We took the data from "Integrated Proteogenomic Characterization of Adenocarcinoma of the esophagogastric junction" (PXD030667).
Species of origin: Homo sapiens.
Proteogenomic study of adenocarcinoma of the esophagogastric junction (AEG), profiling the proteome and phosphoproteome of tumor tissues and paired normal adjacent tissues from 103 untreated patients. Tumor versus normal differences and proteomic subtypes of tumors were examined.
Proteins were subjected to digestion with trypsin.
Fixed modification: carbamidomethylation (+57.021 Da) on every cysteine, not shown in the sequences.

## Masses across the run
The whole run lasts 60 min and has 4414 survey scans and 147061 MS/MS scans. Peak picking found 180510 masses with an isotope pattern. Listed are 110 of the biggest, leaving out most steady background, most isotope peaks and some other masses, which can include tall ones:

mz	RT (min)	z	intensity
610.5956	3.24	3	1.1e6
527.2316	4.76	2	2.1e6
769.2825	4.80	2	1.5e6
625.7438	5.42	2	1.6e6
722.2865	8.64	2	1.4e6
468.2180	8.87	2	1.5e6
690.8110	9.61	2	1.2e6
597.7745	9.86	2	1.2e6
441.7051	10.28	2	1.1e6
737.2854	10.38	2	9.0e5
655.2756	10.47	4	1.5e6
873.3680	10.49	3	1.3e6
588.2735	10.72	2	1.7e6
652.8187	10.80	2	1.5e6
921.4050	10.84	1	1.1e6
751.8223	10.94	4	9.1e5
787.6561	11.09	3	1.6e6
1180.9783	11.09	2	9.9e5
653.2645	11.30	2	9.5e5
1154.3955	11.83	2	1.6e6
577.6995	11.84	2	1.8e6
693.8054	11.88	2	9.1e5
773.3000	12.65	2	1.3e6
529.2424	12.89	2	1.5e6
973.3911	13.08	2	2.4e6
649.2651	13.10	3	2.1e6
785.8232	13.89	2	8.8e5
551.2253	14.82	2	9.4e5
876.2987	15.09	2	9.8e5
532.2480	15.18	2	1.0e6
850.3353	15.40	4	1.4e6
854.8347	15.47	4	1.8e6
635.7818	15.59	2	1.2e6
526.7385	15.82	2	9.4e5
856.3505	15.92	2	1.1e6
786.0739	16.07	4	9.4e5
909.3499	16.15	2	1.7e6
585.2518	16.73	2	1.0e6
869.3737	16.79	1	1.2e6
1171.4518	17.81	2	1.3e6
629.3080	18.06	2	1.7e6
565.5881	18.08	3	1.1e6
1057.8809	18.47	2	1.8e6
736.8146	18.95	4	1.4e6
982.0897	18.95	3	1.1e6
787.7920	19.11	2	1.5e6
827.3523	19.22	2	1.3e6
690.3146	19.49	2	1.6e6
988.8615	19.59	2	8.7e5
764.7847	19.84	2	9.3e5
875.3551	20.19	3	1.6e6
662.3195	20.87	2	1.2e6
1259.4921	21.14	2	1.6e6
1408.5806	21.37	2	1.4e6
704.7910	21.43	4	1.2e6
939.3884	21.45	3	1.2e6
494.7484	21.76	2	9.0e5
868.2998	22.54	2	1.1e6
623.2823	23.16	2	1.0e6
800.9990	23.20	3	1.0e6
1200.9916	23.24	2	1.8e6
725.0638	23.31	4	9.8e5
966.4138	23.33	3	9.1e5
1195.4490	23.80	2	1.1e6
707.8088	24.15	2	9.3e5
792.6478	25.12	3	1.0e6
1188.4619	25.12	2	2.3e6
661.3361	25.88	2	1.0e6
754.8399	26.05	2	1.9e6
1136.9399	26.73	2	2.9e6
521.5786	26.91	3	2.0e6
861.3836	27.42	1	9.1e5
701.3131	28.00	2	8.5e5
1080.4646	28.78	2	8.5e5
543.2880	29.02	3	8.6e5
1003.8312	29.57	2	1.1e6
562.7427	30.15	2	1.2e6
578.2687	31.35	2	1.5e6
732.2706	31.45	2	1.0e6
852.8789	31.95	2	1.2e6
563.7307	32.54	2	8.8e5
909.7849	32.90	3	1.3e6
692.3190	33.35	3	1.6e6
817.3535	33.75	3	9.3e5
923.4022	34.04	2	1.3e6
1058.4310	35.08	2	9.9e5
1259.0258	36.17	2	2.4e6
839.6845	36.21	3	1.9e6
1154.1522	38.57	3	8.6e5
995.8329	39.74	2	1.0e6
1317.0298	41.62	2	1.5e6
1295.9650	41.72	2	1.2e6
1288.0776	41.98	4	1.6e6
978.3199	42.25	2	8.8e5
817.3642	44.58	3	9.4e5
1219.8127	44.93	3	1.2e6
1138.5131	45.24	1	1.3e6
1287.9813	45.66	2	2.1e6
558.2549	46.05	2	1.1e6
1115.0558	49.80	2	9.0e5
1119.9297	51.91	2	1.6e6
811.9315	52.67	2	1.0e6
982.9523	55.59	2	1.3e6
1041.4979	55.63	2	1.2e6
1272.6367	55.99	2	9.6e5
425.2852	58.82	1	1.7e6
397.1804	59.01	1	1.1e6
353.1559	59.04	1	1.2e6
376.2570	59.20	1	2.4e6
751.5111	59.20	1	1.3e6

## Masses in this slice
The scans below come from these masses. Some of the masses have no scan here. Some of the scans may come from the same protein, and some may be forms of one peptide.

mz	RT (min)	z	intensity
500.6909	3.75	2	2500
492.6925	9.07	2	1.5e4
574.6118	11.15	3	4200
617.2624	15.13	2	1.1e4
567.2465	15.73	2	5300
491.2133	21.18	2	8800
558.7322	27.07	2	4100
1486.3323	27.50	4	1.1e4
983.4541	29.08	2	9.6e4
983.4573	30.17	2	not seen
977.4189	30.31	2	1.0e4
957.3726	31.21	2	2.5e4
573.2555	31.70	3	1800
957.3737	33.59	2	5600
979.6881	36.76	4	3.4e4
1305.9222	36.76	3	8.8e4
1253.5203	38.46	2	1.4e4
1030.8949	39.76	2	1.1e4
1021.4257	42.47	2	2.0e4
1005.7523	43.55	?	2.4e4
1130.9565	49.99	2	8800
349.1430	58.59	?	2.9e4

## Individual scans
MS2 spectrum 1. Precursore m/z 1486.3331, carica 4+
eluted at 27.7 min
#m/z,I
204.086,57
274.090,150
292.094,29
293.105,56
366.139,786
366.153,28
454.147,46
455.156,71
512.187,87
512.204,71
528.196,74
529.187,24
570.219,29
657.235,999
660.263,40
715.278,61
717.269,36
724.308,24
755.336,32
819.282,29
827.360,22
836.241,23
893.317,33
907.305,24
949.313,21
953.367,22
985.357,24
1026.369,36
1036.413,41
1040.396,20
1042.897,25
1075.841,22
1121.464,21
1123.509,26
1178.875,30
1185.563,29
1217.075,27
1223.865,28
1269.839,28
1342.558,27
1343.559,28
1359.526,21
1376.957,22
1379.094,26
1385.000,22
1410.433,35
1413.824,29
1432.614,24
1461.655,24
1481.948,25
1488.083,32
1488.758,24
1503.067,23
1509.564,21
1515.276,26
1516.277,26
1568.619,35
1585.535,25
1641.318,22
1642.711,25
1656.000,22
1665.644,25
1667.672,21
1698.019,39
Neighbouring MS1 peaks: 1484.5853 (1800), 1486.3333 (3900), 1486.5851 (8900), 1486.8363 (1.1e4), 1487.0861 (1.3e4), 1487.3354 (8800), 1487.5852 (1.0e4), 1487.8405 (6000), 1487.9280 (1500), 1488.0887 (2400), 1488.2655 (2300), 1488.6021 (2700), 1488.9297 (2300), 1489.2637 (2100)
Annotation: -
Possible sequences: none found

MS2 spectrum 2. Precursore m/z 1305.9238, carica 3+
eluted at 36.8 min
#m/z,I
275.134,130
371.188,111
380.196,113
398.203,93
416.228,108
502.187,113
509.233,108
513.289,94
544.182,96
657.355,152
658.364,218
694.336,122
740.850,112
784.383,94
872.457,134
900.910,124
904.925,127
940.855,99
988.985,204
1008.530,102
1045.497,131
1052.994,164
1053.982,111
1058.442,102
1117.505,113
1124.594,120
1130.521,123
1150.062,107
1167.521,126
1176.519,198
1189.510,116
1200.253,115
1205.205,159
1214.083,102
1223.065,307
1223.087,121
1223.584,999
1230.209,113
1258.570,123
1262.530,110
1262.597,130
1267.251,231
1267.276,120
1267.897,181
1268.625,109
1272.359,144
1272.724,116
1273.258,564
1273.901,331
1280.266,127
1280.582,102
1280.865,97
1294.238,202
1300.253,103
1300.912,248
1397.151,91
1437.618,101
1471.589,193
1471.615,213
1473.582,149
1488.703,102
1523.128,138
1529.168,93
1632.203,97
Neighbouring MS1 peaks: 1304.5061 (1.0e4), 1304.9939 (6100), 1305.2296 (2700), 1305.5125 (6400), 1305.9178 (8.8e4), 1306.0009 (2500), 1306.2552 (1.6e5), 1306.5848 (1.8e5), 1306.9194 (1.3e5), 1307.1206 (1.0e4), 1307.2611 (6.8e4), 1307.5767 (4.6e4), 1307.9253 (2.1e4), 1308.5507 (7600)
Annotation: 694.336 -> y7 | 1437.618 -> y14 | 1052.994 -> y20(2+) | 1223.087 -> y23(2+) | 1280.582 -> y24(2+) | 657.355 -> b7 | 872.457 -> b9 | 1471.589 -> b14 | 1214.083 -> y23-18(2+) | 398.203 -> b5-18 | 1258.570 -> b13-98 | 1167.521 -> b22-17(2+) | 1273.258 -> precursor-98(3+) | 1300.253 -> precursor-17(3+)
Possible sequences:
- SGSALLQSQSS[+79.9663]TEDPKDEPAELKPDSEDLSSQSSASK: long shot, 20%
- SGSALLQSQS[+79.9663]STEDPKDEPAELKPDSEDLSSQSSASK: long shot, 15%
- SGSALLQS[+79.9663]QSSTEDPKDEPAELKPDSEDLSSQSSASK: long shot, 10%
- S[+79.9663]GSALLQSQSSTEDPKDEPAELKPDSEDLSSQSSASK: long shot, 10%

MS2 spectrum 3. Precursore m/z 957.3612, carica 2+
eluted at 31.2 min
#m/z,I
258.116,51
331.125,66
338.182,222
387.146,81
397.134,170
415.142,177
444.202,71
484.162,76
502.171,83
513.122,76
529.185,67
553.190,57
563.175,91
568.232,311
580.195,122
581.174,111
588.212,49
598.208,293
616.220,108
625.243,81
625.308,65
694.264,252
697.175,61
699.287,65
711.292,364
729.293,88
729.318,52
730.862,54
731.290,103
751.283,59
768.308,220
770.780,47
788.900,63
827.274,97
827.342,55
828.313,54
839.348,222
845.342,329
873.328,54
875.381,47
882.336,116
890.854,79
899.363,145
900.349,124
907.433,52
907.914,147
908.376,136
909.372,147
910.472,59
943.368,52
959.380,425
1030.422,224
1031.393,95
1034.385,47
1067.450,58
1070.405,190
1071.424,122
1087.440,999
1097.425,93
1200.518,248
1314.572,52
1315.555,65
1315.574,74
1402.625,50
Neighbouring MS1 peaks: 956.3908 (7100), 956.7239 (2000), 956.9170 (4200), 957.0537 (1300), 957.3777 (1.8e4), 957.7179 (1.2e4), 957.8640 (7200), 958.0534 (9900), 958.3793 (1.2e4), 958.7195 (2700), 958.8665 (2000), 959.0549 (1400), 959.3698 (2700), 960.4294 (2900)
Annotation: 338.182 -> y2 | 568.232 -> y4 | 731.290 -> y5 | 845.342 -> y6 | 959.380 -> y7 | 1030.422 -> y8 | 1087.440 -> y9 | 1200.518 -> y10 | 1314.572 -> y11 | 513.122 -> b4 | 827.274 -> b7 | 827.342 -> y6-18 | 828.313 -> y6-17 | 1070.405 -> y9-17 | 415.142 -> b4-98 | 502.171 -> b5-98 | 616.220 -> b6-98 | 697.175 -> b6-17 | 729.293 -> b7-98 | 908.376 -> precursor-98(2+) | 331.125 -> int ESN | 1315.574 -> y11 M+1
Possible sequences:
- S[+79.9663]SEESNLGANNYDDYR: toss-up, 60%
- SS[+79.9663]EESNLGANNYDDYR: long shot, 35%
- SSEES[+79.9663]NLGANNYDDYR: long shot, 5%

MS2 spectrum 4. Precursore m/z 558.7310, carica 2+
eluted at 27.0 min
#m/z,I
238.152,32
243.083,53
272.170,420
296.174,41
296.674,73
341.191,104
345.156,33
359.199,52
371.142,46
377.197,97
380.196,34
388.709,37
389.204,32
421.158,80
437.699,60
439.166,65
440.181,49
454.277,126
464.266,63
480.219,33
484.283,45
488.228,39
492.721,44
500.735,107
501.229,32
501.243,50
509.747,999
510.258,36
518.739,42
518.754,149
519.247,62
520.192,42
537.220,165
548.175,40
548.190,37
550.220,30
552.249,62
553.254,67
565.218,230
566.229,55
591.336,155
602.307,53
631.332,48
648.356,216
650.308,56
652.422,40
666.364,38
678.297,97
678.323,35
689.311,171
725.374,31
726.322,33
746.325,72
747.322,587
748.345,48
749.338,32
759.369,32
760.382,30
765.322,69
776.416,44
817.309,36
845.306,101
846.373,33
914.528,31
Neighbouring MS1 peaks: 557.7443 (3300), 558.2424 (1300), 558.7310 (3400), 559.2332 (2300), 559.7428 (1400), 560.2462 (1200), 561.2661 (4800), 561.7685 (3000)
Annotation: 272.170 -> y2 | 439.166 -> y3 | 552.249 -> y4 | 689.311 -> y5 | 345.156 -> y5(2+) | 746.325 -> y6 | 437.699 -> y7(2+) | 243.083 -> b2 | 371.142 -> b3 | 565.218 -> b5 | 678.297 -> b6 | 845.306 -> b7 | 341.191 -> y3-98 | 421.158 -> y3-18 | 454.277 -> y4-98 | 591.336 -> y5-98 | 296.174 -> y5-98(2+) | 648.356 -> y6-98 | 776.416 -> y7-98 | 388.709 -> y7-98(2+) | 548.190 -> b5-17 | 747.322 -> b7-98 | 537.220 -> a5 | 650.308 -> a6 | 509.747 -> precursor-98(2+) | 550.220 -> precursor-17(2+)
Possible sequences:
- [-17.0265]-QMQGHLS[+79.9663]PR: near certain, 99%

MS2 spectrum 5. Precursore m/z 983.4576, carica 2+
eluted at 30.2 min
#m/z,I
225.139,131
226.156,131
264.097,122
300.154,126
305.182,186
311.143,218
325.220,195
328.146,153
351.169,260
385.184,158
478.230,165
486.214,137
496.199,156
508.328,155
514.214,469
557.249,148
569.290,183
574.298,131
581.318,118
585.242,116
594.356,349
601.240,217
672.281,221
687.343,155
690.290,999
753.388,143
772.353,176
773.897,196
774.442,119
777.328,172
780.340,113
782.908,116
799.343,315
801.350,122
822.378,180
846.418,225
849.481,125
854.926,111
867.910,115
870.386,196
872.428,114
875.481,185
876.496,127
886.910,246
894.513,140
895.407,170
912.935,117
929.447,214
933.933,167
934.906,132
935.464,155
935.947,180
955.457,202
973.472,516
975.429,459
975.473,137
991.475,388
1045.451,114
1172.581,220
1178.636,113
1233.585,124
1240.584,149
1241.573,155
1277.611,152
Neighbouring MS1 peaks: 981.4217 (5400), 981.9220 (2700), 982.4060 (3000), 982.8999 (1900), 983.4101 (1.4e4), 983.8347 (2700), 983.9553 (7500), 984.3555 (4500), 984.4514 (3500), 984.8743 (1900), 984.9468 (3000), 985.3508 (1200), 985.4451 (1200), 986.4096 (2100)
Annotation: 690.290 -> y7 | 777.328 -> y8 | 975.429 -> y10 | 226.156 -> b2 | 325.220 -> b3 | 991.475 -> b9 | 687.343 -> b13(2+) | 895.407 -> b17(2+) | 672.281 -> y7-18 | 594.356 -> b6-98 | 772.353 -> b7-17 | 872.428 -> b8-18 | 973.472 -> b9-18 | 1172.581 -> b11-17 | 1178.636 -> b12-98 | 753.388 -> b15-98(2+) | 822.378 -> b16-17(2+) | 846.418 -> b17-98(2+) | 886.910 -> b17-17(2+) | 300.154 -> int PTT | 514.214 -> int PTEGE
Possible sequences:
- KPVTVS[+79.9663]PTTPTSPTEGEAS: very likely, 90%
- KPVT[+79.9663]VSPTTPTSPTEGEAS: long shot, 5%

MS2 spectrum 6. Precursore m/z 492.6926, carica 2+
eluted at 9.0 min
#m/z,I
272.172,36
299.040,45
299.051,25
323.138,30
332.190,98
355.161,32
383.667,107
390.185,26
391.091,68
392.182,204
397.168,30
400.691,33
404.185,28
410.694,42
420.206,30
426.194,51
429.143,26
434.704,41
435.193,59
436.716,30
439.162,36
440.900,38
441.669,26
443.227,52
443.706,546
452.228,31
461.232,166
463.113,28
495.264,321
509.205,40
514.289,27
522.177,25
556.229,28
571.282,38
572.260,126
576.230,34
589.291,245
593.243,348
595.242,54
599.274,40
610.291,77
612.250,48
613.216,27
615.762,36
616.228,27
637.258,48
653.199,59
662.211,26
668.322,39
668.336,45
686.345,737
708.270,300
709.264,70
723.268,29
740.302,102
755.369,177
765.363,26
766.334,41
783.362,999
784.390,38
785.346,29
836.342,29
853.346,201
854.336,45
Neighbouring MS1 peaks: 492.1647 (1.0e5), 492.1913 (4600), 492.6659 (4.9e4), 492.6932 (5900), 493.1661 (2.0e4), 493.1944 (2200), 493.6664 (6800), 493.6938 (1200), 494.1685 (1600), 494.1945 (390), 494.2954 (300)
Annotation: 332.190 -> y3 | 461.232 -> y4 | 589.291 -> y5 | 686.345 -> y6 | 853.346 -> y7 | 299.051 -> b2 | 653.199 -> b5 | 443.227 -> y4-18 | 571.282 -> y5-18 | 572.260 -> y5-17 | 668.336 -> y6-18 | 755.369 -> y7-98 | 612.250 -> b6-98 | 740.302 -> b7-98 | 443.706 -> precursor-98(2+) | 355.161 -> int PQE
Possible sequences:
- MS[+79.9663]PQEGQK: near certain, 99%

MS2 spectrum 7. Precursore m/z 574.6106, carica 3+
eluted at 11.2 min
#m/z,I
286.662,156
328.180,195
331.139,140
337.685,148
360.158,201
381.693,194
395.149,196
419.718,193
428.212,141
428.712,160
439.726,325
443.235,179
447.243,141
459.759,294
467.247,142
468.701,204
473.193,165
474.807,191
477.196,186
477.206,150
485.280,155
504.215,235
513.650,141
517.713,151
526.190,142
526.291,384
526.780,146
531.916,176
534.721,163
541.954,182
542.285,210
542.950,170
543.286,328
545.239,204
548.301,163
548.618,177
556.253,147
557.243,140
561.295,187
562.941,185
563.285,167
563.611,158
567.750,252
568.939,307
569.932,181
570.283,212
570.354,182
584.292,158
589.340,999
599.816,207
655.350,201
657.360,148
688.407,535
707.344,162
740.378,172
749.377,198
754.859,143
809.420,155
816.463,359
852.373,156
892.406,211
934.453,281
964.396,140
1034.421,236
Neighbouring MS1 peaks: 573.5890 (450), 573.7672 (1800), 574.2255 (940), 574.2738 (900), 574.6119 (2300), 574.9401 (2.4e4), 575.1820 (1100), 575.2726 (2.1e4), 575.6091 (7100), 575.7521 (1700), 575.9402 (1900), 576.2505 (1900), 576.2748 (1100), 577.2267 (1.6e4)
Annotation: -
Possible sequences: no confident match

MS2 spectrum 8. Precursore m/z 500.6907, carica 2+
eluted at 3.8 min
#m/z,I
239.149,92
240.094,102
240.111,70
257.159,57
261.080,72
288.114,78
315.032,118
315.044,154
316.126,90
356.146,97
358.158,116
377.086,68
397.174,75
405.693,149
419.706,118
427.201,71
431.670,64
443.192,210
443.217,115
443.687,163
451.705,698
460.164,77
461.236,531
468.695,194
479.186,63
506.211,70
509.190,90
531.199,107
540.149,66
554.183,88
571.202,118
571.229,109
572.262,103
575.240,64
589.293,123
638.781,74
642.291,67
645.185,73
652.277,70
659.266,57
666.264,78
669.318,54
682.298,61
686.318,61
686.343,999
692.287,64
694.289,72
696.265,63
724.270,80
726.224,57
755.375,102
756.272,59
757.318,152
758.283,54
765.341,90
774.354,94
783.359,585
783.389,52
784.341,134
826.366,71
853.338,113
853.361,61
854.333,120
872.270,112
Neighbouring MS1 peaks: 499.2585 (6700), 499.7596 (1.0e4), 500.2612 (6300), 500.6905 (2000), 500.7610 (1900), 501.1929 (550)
Against scan 6, the neutral mass is about 16.00 Da heavier. Shared peaks include scan 6's y4, y5, y6 and y7. Moved by the same mass: scan 6's b2 to 315.044.
Annotation: 461.236 -> y4 | 589.293 -> y5 | 686.343 -> y6 | 853.338 -> y7 | 315.044 -> b2 | 540.149 -> b4 | 726.224 -> b6 | 257.159 -> y2-18 | 443.217 -> y4-18 | 572.262 -> y5-17 | 669.318 -> y6-17 | 755.375 -> y7-98 | 571.229 -> b5-98 | 451.705 -> precursor-98(2+) | 468.695 -> precursor-64(2+)
Possible sequences:
- M[+15.9949]S[+79.9663]PQEGQK: near certain, 99%

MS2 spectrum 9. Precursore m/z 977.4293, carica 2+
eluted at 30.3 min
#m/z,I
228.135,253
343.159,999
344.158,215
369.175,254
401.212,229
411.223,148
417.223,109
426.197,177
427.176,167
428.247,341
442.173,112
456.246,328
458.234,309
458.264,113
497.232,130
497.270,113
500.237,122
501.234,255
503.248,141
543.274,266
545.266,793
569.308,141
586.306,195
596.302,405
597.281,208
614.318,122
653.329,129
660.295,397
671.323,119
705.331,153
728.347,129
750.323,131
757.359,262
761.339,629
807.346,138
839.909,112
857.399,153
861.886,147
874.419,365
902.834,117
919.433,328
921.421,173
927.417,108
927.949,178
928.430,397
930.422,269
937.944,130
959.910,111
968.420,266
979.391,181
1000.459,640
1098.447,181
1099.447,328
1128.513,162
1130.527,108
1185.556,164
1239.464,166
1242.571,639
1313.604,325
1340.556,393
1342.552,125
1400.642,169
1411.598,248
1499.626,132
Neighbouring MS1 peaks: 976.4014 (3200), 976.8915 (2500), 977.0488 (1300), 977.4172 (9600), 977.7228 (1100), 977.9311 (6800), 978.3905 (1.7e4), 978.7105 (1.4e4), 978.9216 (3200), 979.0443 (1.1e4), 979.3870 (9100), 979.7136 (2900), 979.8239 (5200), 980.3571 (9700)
Annotation: 401.212 -> y3 | 458.234 -> y4 | 545.266 -> y5 | 660.295 -> y6 | 761.339 -> y7 | 874.419 -> y8 | 1098.447 -> y10 | 1340.556 -> y13 | 1411.598 -> y14 | 228.135 -> b2 | 343.159 -> b3 | 456.246 -> b4 | 543.274 -> b5 | 614.318 -> b6 | 671.323 -> b7 | 728.347 -> b8 | 857.399 -> y8-17 | 1000.459 -> y10-98 | 1128.513 -> y11-98 | 1185.556 -> y12-98 | 1242.571 -> y13-98 | 1313.604 -> y14-98 | 1400.642 -> y15-98 | 757.359 -> y16-98(2+) | 596.302 -> b6-18 | 597.281 -> b6-17 | 653.329 -> b7-18 | 428.247 -> a4 | 928.430 -> precursor-98(2+) | 968.420 -> precursor-18(2+)
Possible sequences:
- VQDLSAGGQGS[+79.9663]LTDSGPER: near certain, 99%

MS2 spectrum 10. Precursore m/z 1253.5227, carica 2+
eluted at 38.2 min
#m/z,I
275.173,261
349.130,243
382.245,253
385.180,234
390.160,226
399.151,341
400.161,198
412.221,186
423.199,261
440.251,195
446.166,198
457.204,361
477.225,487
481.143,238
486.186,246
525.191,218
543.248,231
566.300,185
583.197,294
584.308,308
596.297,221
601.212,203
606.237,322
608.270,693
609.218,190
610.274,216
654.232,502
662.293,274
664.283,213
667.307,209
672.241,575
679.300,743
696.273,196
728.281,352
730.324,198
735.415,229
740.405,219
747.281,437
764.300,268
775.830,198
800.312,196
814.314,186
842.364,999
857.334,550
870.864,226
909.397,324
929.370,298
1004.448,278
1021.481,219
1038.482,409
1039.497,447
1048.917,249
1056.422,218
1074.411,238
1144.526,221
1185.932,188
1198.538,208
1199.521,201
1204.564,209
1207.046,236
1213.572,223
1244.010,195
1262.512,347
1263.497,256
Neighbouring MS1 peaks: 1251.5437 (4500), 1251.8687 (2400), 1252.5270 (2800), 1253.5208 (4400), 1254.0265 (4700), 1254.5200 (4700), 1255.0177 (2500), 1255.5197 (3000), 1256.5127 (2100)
Annotation: 477.225 -> y4 | 608.270 -> y5 | 679.300 -> y6 | 842.364 -> y7 | 1038.482 -> y9 | 1262.512 -> y11 | 747.281 -> b8 | 1074.411 -> b11 | 399.151 -> b4-18 | 601.212 -> b6-18 | 672.241 -> b7-18 | 857.334 -> b9-18 | 1056.422 -> b11-18 | 385.180 -> int GQAQ | 446.166 -> int AMQD
Possible sequences:
- EEGTDSAGQAQGIGS[+79.9663]PVYAMQDSK: very likely, 90%

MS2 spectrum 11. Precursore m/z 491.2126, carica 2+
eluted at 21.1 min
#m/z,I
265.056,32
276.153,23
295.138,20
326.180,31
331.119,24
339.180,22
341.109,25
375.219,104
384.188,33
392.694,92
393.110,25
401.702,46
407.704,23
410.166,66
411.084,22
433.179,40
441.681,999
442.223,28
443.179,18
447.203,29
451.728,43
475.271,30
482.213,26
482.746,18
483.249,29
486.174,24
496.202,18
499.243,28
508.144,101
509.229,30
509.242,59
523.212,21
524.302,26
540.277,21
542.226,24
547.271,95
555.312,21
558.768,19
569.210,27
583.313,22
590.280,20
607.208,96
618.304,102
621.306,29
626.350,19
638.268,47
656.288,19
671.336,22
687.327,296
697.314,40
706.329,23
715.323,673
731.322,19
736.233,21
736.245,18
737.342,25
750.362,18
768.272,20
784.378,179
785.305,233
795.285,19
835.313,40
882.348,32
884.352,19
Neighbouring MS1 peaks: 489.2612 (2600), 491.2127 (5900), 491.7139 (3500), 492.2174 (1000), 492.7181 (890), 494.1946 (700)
Annotation: 276.153 -> y2 | 375.219 -> y3 | 547.271 -> y5 | 618.304 -> y6 | 785.305 -> y7 | 882.348 -> y8 | 441.681 -> y8(2+) | 607.208 -> b6 | 835.313 -> b8 | 687.327 -> y7-98 | 768.272 -> y7-17 | 784.378 -> y8-98 | 392.694 -> y8-98(2+) | 433.179 -> y8-17(2+) | 509.229 -> b6-98 | 737.342 -> b8-98 | 442.223 -> precursor-98(2+) | 482.213 -> precursor-18(2+) | 265.056 -> int PS[+79.9663] | 508.144 -> int PS[+79.9663]AGD
Possible sequences:
- VPS[+79.9663]AGDVEK: near certain, 99%

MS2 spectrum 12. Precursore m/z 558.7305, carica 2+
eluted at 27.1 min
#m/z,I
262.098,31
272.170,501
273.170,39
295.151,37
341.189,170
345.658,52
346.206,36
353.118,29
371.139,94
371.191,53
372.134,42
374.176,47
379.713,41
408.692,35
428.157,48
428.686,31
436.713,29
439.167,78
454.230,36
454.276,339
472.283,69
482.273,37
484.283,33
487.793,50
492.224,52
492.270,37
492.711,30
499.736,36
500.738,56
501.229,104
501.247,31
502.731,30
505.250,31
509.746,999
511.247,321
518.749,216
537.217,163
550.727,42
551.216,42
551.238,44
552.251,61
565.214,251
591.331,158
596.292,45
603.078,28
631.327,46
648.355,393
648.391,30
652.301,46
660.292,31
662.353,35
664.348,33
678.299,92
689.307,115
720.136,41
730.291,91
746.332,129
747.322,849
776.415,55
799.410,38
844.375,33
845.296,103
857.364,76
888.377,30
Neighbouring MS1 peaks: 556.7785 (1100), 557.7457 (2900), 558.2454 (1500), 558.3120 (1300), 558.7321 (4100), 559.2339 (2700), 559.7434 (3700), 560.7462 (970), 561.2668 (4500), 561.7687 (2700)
The same precursor as scan 4 and at about the same time. The peaks in common include scan 4's b5, b6, b7, y2, y3, y4, y5 and y6.
Annotation: 272.170 -> y2 | 439.167 -> y3 | 552.251 -> y4 | 689.307 -> y5 | 746.332 -> y6 | 371.139 -> b3 | 428.157 -> b4 | 565.214 -> b5 | 678.299 -> b6 | 845.296 -> b7 | 341.189 -> y3-98 | 454.276 -> y4-98 | 591.331 -> y5-98 | 648.355 -> y6-98 | 776.415 -> y7-98 | 857.364 -> y7-17 | 454.230 -> y8-98(2+) | 660.292 -> b6-18 | 747.322 -> b7-98 | 844.375 -> b8-98 | 537.217 -> a5 | 509.746 -> precursor-98(2+)
Possible sequences:
- [-17.0265]-QMQGHLS[+79.9663]PR: near certain, 99%

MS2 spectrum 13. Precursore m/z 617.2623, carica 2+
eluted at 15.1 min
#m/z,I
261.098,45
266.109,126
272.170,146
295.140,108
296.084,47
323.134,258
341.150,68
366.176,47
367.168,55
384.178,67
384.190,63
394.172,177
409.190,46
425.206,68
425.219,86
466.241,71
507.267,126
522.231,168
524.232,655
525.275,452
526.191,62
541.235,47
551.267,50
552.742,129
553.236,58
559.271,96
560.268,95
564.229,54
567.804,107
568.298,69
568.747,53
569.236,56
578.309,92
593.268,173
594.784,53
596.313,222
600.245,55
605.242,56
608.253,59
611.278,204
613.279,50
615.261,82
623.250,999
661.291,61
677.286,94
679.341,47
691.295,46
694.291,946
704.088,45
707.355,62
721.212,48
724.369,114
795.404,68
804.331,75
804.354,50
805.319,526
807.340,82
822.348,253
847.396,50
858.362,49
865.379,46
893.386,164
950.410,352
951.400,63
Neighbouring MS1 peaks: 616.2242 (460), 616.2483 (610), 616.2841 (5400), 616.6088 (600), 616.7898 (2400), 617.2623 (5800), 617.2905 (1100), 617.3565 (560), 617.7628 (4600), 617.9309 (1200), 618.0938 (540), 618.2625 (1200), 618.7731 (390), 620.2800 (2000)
Annotation: 272.170 -> y2 | 623.250 -> y5 | 694.291 -> y6 | 822.348 -> y7 | 893.386 -> y8 | 950.410 -> y9 | 524.232 -> y10(2+) | 552.742 -> y11(2+) | 341.150 -> b4 | 611.278 -> b7 | 525.275 -> y5-98 | 605.242 -> y5-18 | 596.313 -> y6-98 | 724.369 -> y7-98 | 804.331 -> y7-18 | 805.319 -> y7-17 | 795.404 -> y8-98 | 266.109 -> b3-18 | 323.134 -> b4-18 | 394.172 -> b5-18 | 522.231 -> b6-18 | 593.268 -> b7-18 | 691.295 -> b8-17 | 608.253 -> precursor-18(2+)
Possible sequences:
- EGPGAQAPSS[+79.9663]PR: very likely, 85%
- EGPGAQAPS[+79.9663]SPR: long shot, 10%

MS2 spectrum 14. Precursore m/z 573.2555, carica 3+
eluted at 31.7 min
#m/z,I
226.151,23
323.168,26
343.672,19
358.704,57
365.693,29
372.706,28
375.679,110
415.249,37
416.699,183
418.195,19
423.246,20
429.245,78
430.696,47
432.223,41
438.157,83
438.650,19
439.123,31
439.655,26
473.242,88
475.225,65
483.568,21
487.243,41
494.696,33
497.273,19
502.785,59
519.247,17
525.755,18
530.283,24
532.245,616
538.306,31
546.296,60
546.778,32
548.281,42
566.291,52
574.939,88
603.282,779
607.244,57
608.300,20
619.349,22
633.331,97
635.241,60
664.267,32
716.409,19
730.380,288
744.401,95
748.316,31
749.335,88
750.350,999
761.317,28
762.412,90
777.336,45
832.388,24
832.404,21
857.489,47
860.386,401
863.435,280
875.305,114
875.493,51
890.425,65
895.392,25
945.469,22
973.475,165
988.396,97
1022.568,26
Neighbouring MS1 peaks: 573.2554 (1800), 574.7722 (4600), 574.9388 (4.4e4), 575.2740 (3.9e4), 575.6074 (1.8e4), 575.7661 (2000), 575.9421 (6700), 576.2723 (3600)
Annotation: 546.296 -> y5 | 633.331 -> y6 | 730.380 -> y7 | 365.693 -> y7(2+) | 875.305 -> b6 | 438.157 -> b6(2+) | 988.396 -> b7 | 494.696 -> b7(2+) | 777.336 -> b6-98
Possible sequences:
- YCS[+79.9663]RVEIPSGQVSR: very likely, 90%

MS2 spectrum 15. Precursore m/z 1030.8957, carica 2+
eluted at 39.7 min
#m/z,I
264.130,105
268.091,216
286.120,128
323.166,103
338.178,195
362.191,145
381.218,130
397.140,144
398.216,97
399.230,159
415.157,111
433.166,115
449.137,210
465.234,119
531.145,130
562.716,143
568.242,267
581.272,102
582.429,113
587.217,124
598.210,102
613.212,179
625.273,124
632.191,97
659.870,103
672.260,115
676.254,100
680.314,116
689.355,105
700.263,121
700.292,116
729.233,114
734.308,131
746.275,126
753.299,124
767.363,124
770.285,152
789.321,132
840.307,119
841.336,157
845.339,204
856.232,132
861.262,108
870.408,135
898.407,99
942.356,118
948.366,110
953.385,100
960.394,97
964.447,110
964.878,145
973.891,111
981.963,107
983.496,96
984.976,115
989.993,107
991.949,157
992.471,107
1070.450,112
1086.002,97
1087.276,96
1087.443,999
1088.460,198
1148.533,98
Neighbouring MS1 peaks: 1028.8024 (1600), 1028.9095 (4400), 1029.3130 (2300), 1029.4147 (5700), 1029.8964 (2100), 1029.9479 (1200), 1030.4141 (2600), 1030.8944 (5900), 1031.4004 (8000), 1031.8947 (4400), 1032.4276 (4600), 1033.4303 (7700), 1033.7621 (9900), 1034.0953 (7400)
Annotation: 338.178 -> y2 | 568.242 -> y4 | 845.339 -> y6 | 1087.443 -> y9 | 861.262 -> b7 | 942.356 -> y7-17 | 948.366 -> y16-18(2+) | 433.166 -> b4-18
Possible sequences:
- FSSEES[+79.9663]NLGANNYDDYR: long shot, 25%
- FSS[+79.9663]EESNLGANNYDDYR: long shot, 25%
- FS[+79.9663]SEESNLGANNYDDYR: long shot, 20%

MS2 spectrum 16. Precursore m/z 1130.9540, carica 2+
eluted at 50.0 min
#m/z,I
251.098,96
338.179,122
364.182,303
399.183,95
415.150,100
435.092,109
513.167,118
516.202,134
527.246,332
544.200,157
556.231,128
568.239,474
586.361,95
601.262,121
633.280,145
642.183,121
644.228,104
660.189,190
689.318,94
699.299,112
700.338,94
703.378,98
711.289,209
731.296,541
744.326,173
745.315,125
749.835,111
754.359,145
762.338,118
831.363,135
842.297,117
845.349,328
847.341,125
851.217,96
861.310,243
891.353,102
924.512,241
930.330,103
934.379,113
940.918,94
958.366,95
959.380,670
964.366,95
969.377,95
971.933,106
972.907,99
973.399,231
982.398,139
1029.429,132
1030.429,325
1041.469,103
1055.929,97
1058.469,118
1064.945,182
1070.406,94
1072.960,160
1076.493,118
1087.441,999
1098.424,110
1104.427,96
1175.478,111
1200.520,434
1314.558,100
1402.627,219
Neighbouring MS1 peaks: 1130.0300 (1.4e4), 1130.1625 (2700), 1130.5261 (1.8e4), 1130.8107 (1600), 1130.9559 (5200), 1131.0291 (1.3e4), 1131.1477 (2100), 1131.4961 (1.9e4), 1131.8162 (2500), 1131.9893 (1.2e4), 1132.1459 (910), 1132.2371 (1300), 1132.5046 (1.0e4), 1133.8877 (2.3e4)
Annotation: 338.179 -> y2 | 568.239 -> y4 | 731.296 -> y5 | 845.349 -> y6 | 959.380 -> y7 | 1030.429 -> y8 | 1087.441 -> y9 | 1200.520 -> y10 | 1314.558 -> y11 | 1070.406 -> y9-17 | 633.280 -> b6-98 | 762.338 -> b7-98 | 842.297 -> b7-18 | 1076.493 -> b10-98
Possible sequences:
- SLFSS[+79.9663]EESNLGANNYDDYR: toss-up, 40%
- SLFS[+79.9663]SEESNLGANNYDDYR: long shot, 30%
- S[+79.9663]LFSSEESNLGANNYDDYR: long shot, 25%

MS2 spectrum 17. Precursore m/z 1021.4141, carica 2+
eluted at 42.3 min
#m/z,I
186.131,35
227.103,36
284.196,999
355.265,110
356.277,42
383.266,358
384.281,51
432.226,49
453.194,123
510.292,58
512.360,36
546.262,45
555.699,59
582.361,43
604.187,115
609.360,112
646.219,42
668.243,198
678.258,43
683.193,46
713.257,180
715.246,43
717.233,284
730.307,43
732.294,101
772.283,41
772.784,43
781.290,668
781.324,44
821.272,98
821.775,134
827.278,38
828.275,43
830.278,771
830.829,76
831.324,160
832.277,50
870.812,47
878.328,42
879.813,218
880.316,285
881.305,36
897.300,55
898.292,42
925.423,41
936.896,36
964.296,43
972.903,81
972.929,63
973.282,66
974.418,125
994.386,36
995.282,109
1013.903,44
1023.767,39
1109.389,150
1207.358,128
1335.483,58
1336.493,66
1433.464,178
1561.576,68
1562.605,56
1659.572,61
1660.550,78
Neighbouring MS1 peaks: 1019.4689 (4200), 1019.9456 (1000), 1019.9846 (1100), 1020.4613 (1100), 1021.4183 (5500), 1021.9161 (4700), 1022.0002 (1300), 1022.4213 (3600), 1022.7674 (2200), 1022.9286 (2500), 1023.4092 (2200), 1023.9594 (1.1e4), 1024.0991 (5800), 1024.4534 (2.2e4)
Annotation: 432.226 -> y3 | 546.262 -> y4 | 713.257 -> y5 | 828.275 -> y6 | 995.282 -> y7 | 1207.358 -> y9 | 604.187 -> y9(2+) | 1433.464 -> y11 | 717.233 -> y11(2+) | 1659.572 -> y13 | 830.278 -> y13(2+) | 879.813 -> y14(2+) | 284.196 -> b3 | 383.266 -> b4 | 609.360 -> b6 | 730.307 -> y6-98 | 897.300 -> y7-98 | 1109.389 -> y9-98 | 1335.483 -> y11-98 | 668.243 -> y11-98(2+) | 1561.576 -> y13-98 | 781.290 -> y13-98(2+) | 821.272 -> y13-18(2+) | 821.775 -> y13-17(2+) | 830.829 -> y14-98(2+) | 870.812 -> y14-18(2+) | 936.896 -> y16-98(2+) | 227.103 -> int PE | 453.194 -> int PEPE | 880.316 -> y14(2+) M+1 | 1336.493 -> y11-98 M+1
Possible sequences:
- ALVVPEPEPDS[+79.9663]DS[+79.9663]NQER: near certain, 99%

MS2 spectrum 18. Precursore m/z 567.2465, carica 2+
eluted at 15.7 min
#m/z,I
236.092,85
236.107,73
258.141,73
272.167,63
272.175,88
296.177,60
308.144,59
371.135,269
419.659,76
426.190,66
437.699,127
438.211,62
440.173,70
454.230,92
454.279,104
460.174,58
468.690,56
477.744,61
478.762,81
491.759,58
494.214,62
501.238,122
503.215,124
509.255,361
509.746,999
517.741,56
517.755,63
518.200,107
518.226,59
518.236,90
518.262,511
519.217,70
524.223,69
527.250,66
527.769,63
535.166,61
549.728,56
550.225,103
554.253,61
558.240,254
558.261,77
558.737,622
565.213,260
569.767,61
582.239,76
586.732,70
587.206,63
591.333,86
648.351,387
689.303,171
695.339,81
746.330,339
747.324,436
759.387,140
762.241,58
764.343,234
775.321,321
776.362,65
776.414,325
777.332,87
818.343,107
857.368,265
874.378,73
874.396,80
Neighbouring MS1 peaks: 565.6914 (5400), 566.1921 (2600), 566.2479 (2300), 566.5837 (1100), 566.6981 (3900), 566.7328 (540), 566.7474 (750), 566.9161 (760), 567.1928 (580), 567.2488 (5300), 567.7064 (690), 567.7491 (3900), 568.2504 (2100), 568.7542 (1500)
Against scan 4, this peptide measures about 17.03 Da heavier. The peaks in common include that scan's y2, y5, y6 and y7(2+). Moved by the same mass: that scan's b5 to 582.239, b6 to 695.339.
Annotation: 272.175 -> y2 | 689.303 -> y5 | 746.330 -> y6 | 874.396 -> y7 | 437.699 -> y7(2+) | 503.215 -> y8(2+) | 582.239 -> b5 | 695.339 -> b6 | 454.279 -> y4-98 | 591.333 -> y5-98 | 296.177 -> y5-98(2+) | 648.351 -> y6-98 | 776.414 -> y7-98 | 857.368 -> y7-17 | 454.230 -> y8-98(2+) | 494.214 -> y8-18(2+) | 371.135 -> b3-17 | 565.213 -> b5-17 | 764.343 -> b7-98 | 518.262 -> precursor-98(2+) | 558.240 -> precursor-18(2+) | 558.737 -> precursor-17(2+)
Possible sequences:
- QMQGHLS[+79.9663]PR: near certain, 99%

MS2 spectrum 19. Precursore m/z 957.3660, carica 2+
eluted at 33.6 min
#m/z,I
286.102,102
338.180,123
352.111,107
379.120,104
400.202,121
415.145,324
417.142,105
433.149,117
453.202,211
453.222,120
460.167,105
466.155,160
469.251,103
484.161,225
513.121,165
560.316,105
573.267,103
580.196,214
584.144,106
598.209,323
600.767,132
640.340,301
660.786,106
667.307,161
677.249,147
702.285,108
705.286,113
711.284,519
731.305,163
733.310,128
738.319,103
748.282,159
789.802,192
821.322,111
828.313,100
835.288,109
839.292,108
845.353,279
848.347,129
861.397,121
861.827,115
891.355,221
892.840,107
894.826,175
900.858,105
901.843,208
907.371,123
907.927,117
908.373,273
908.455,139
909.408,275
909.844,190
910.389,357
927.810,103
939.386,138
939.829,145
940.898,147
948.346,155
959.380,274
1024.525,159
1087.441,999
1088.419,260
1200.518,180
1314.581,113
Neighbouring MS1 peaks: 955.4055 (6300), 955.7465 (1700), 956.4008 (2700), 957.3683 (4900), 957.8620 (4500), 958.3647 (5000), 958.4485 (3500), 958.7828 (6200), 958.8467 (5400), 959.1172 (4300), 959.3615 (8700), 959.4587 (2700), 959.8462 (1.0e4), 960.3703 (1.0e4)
Annotation: 338.180 -> y2 | 453.202 -> y3 | 731.305 -> y5 | 845.353 -> y6 | 959.380 -> y7 | 1087.441 -> y9 | 1200.518 -> y10 | 600.767 -> y10(2+) | 1314.581 -> y11 | 513.121 -> b4 | 828.313 -> y6-17 | 286.102 -> b3-98 | 415.145 -> b4-98 | 908.373 -> precursor-98(2+) | 948.346 -> precursor-18(2+) | 460.167 -> int EESN
Possible sequences:
- SS[+79.9663]EESNLGANNYDDYR: toss-up, 50%
- S[+79.9663]SEESNLGANNYDDYR: long shot, 25%
- SSEES[+79.9663]NLGANNYDDYR: long shot, 20%

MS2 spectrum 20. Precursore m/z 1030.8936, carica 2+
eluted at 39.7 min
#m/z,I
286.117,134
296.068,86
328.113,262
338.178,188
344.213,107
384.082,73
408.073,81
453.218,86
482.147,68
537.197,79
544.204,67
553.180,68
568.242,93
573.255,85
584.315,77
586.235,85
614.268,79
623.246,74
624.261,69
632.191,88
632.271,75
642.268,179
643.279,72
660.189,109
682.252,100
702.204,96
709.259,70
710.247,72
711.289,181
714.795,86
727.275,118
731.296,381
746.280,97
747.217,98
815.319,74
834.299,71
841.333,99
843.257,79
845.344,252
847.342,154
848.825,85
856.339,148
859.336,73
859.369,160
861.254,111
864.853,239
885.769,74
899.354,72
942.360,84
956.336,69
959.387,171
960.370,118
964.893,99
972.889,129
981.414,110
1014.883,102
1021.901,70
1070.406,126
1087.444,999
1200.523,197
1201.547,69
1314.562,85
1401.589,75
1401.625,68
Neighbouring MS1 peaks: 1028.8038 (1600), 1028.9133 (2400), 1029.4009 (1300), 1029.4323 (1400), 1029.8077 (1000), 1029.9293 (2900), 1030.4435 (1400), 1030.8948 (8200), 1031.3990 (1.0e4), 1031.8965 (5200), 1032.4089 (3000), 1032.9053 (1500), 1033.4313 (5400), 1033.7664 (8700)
Annotation: 338.178 -> y2 | 568.242 -> y4 | 731.296 -> y5 | 845.344 -> y6 | 959.387 -> y7 | 1087.444 -> y9 | 1200.523 -> y10 | 1314.562 -> y11 | 1401.589 -> y12 | 660.189 -> b5 | 747.217 -> b6 | 861.254 -> b7 | 942.360 -> y7-17 | 1070.406 -> y9-17 | 864.853 -> y15-98(2+) | 843.257 -> b7-18 | 956.336 -> b8-18 | 632.191 -> a5 | 1021.901 -> precursor-18(2+)
Possible sequences:
- FSS[+79.9663]EESNLGANNYDDYR: likely, 80%
- FS[+79.9663]SEESNLGANNYDDYR: long shot, 15%

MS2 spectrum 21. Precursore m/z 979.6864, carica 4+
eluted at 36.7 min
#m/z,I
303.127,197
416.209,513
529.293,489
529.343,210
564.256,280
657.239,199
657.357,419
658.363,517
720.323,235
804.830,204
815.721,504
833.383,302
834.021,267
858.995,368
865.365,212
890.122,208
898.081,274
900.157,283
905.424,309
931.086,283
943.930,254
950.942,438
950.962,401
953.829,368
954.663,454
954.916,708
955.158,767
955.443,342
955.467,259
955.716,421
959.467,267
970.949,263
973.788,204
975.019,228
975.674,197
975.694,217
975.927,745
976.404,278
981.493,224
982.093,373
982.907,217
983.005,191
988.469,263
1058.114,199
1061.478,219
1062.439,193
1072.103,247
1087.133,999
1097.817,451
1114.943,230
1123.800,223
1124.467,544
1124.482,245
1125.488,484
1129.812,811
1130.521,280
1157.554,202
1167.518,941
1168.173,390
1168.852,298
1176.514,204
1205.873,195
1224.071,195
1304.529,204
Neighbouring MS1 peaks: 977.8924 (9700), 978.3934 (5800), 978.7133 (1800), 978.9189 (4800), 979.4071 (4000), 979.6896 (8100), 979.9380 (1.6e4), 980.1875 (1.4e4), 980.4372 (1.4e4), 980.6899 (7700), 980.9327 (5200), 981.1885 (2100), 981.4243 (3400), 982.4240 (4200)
Annotation: 1058.114 -> y29(3+) | 1087.133 -> y30(3+) | 1129.812 -> y31(3+) | 1167.518 -> y32(3+) | 303.127 -> b4 | 416.209 -> b5 | 529.293 -> b6 | 657.357 -> b7 | 959.467 -> b10 | 1130.521 -> b12-17
Possible sequences:
- SGSALLQSQSSTEDPKDEPAELKPDSEDLS[+79.9663]SQSSASK: long shot, 15%
- SGSALLQSQSS[+79.9663]TEDPKDEPAELKPDSEDLSSQSSASK: long shot, 10%
- SGSALLQSQSSTEDPKDEPAELKPDSEDLSS[+79.9663]QSSASK: long shot, 10%
- SGSALLQSQSST[+79.9663]EDPKDEPAELKPDSEDLSSQSSASK: long shot, 5%

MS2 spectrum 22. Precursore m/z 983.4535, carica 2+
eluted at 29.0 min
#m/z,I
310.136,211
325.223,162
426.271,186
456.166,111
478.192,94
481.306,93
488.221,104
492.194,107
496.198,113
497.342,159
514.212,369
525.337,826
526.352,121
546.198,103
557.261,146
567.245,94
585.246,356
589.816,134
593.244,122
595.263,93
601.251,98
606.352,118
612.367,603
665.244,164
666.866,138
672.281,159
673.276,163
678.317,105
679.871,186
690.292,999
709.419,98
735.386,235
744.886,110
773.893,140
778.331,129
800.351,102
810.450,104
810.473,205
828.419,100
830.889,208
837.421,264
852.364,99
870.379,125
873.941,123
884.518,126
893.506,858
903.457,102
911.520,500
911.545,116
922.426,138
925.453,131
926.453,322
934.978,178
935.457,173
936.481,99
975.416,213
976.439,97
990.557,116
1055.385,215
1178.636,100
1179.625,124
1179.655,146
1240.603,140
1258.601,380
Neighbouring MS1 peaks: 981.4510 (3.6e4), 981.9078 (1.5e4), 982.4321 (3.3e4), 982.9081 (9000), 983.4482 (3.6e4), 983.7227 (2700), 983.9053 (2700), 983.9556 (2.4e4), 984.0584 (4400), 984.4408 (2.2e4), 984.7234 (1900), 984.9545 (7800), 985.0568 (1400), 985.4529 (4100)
Annotation: 492.194 -> y5 | 593.244 -> y6 | 690.292 -> y7 | 1055.385 -> y10 | 325.223 -> b3 | 426.271 -> b4 | 525.337 -> b5 | 612.367 -> b6 | 709.419 -> b7 | 810.473 -> b8 | 911.520 -> b9 | 830.889 -> b16(2+) | 672.281 -> y7-18 | 893.506 -> b9-18 | 990.557 -> b10-18 | 1178.636 -> b12-98 | 1258.601 -> b12-18 | 589.816 -> b12-98(2+) | 922.426 -> b18-17(2+) | 497.342 -> a5 | 514.212 -> int PTEGE | 585.246 -> int PTEGEA
Possible sequences:
- KPVTVSPTTPTS[+79.9663]PTEGEAS: likely, 65%
- KPVTVSPTTPT[+79.9663]SPTEGEAS: long shot, 30%

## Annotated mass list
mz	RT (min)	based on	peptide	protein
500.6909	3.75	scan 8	M[+15.9949]S[+79.9663]PQEGQK	TRIM22
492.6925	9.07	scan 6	MS[+79.9663]PQEGQK	TRIM22
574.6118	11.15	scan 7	unknown	-
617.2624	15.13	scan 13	EGPGAQAPSS[+79.9663]PR (site uncertain)	TXLNA
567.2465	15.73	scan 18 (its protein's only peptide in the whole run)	QMQGHLS[+79.9663]PR	KIAA0408 (rests on one peptide)
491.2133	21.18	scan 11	VPS[+79.9663]AGDVEK	TOMM34
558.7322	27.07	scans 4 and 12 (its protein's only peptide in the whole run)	[-17.0265]-QMQGHLS[+79.9663]PR	KIAA0408 (rests on one peptide)
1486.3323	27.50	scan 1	unknown	-
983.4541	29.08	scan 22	KPVTVSPTTPTS[+79.9663]PTEGEAS (site uncertain)	DYNC1LI1
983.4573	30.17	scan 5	KPVTVS[+79.9663]PTTPTSPTEGEAS (site uncertain)	DYNC1LI1
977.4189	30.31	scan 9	VQDLSAGGQGS[+79.9663]LTDSGPER	TXLNA
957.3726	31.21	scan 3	S[+79.9663]SEESNLGANNYDDYR (site uncertain)	VTN
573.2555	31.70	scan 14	YCS[+79.9663]RVEIPSGQVSR	XIRP1
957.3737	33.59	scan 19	SS[+79.9663]EESNLGANNYDDYR (site uncertain)	VTN
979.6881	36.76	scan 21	SGSALLQSQSSTEDPKDEPAELKPDSEDLS[+79.9663]SQSSASK (only a guess)	RNF20, if the peptide is right
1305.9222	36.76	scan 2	SGSALLQSQSS[+79.9663]TEDPKDEPAELKPDSEDLSSQSSASK (only a guess)	RNF20, if the peptide is right
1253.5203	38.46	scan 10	EEGTDSAGQAQGIGS[+79.9663]PVYAMQDSK	XIRP1
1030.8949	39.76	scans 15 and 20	FSS[+79.9663]EESNLGANNYDDYR (site uncertain)	VTN
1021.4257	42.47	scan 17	ALVVPEPEPDS[+79.9663]DS[+79.9663]NQER	RNF20
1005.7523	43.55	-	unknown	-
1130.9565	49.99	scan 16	SLFSS[+79.9663]EESNLGANNYDDYR (site uncertain)	VTN
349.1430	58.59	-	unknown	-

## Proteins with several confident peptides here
- Scans 3, 16, 19 and 20: 3 peptides of Vitronectin (VTN, P04004). These scans cover residues 403-421 of its 478 residues. Scan 15 may belong here too.
- Scans 9 and 13: 2 peptides of Alpha-taxilin (TXLNA, P40222). These scans cover residues 485-503 and 506-517 of its 546 residues.
- Scans 10 and 14: 2 peptides of Xin actin-binding repeat-containing protein 1 (XIRP1, Q702N8). These scans cover residues 467-490 and 682-695 of its 1843 residues.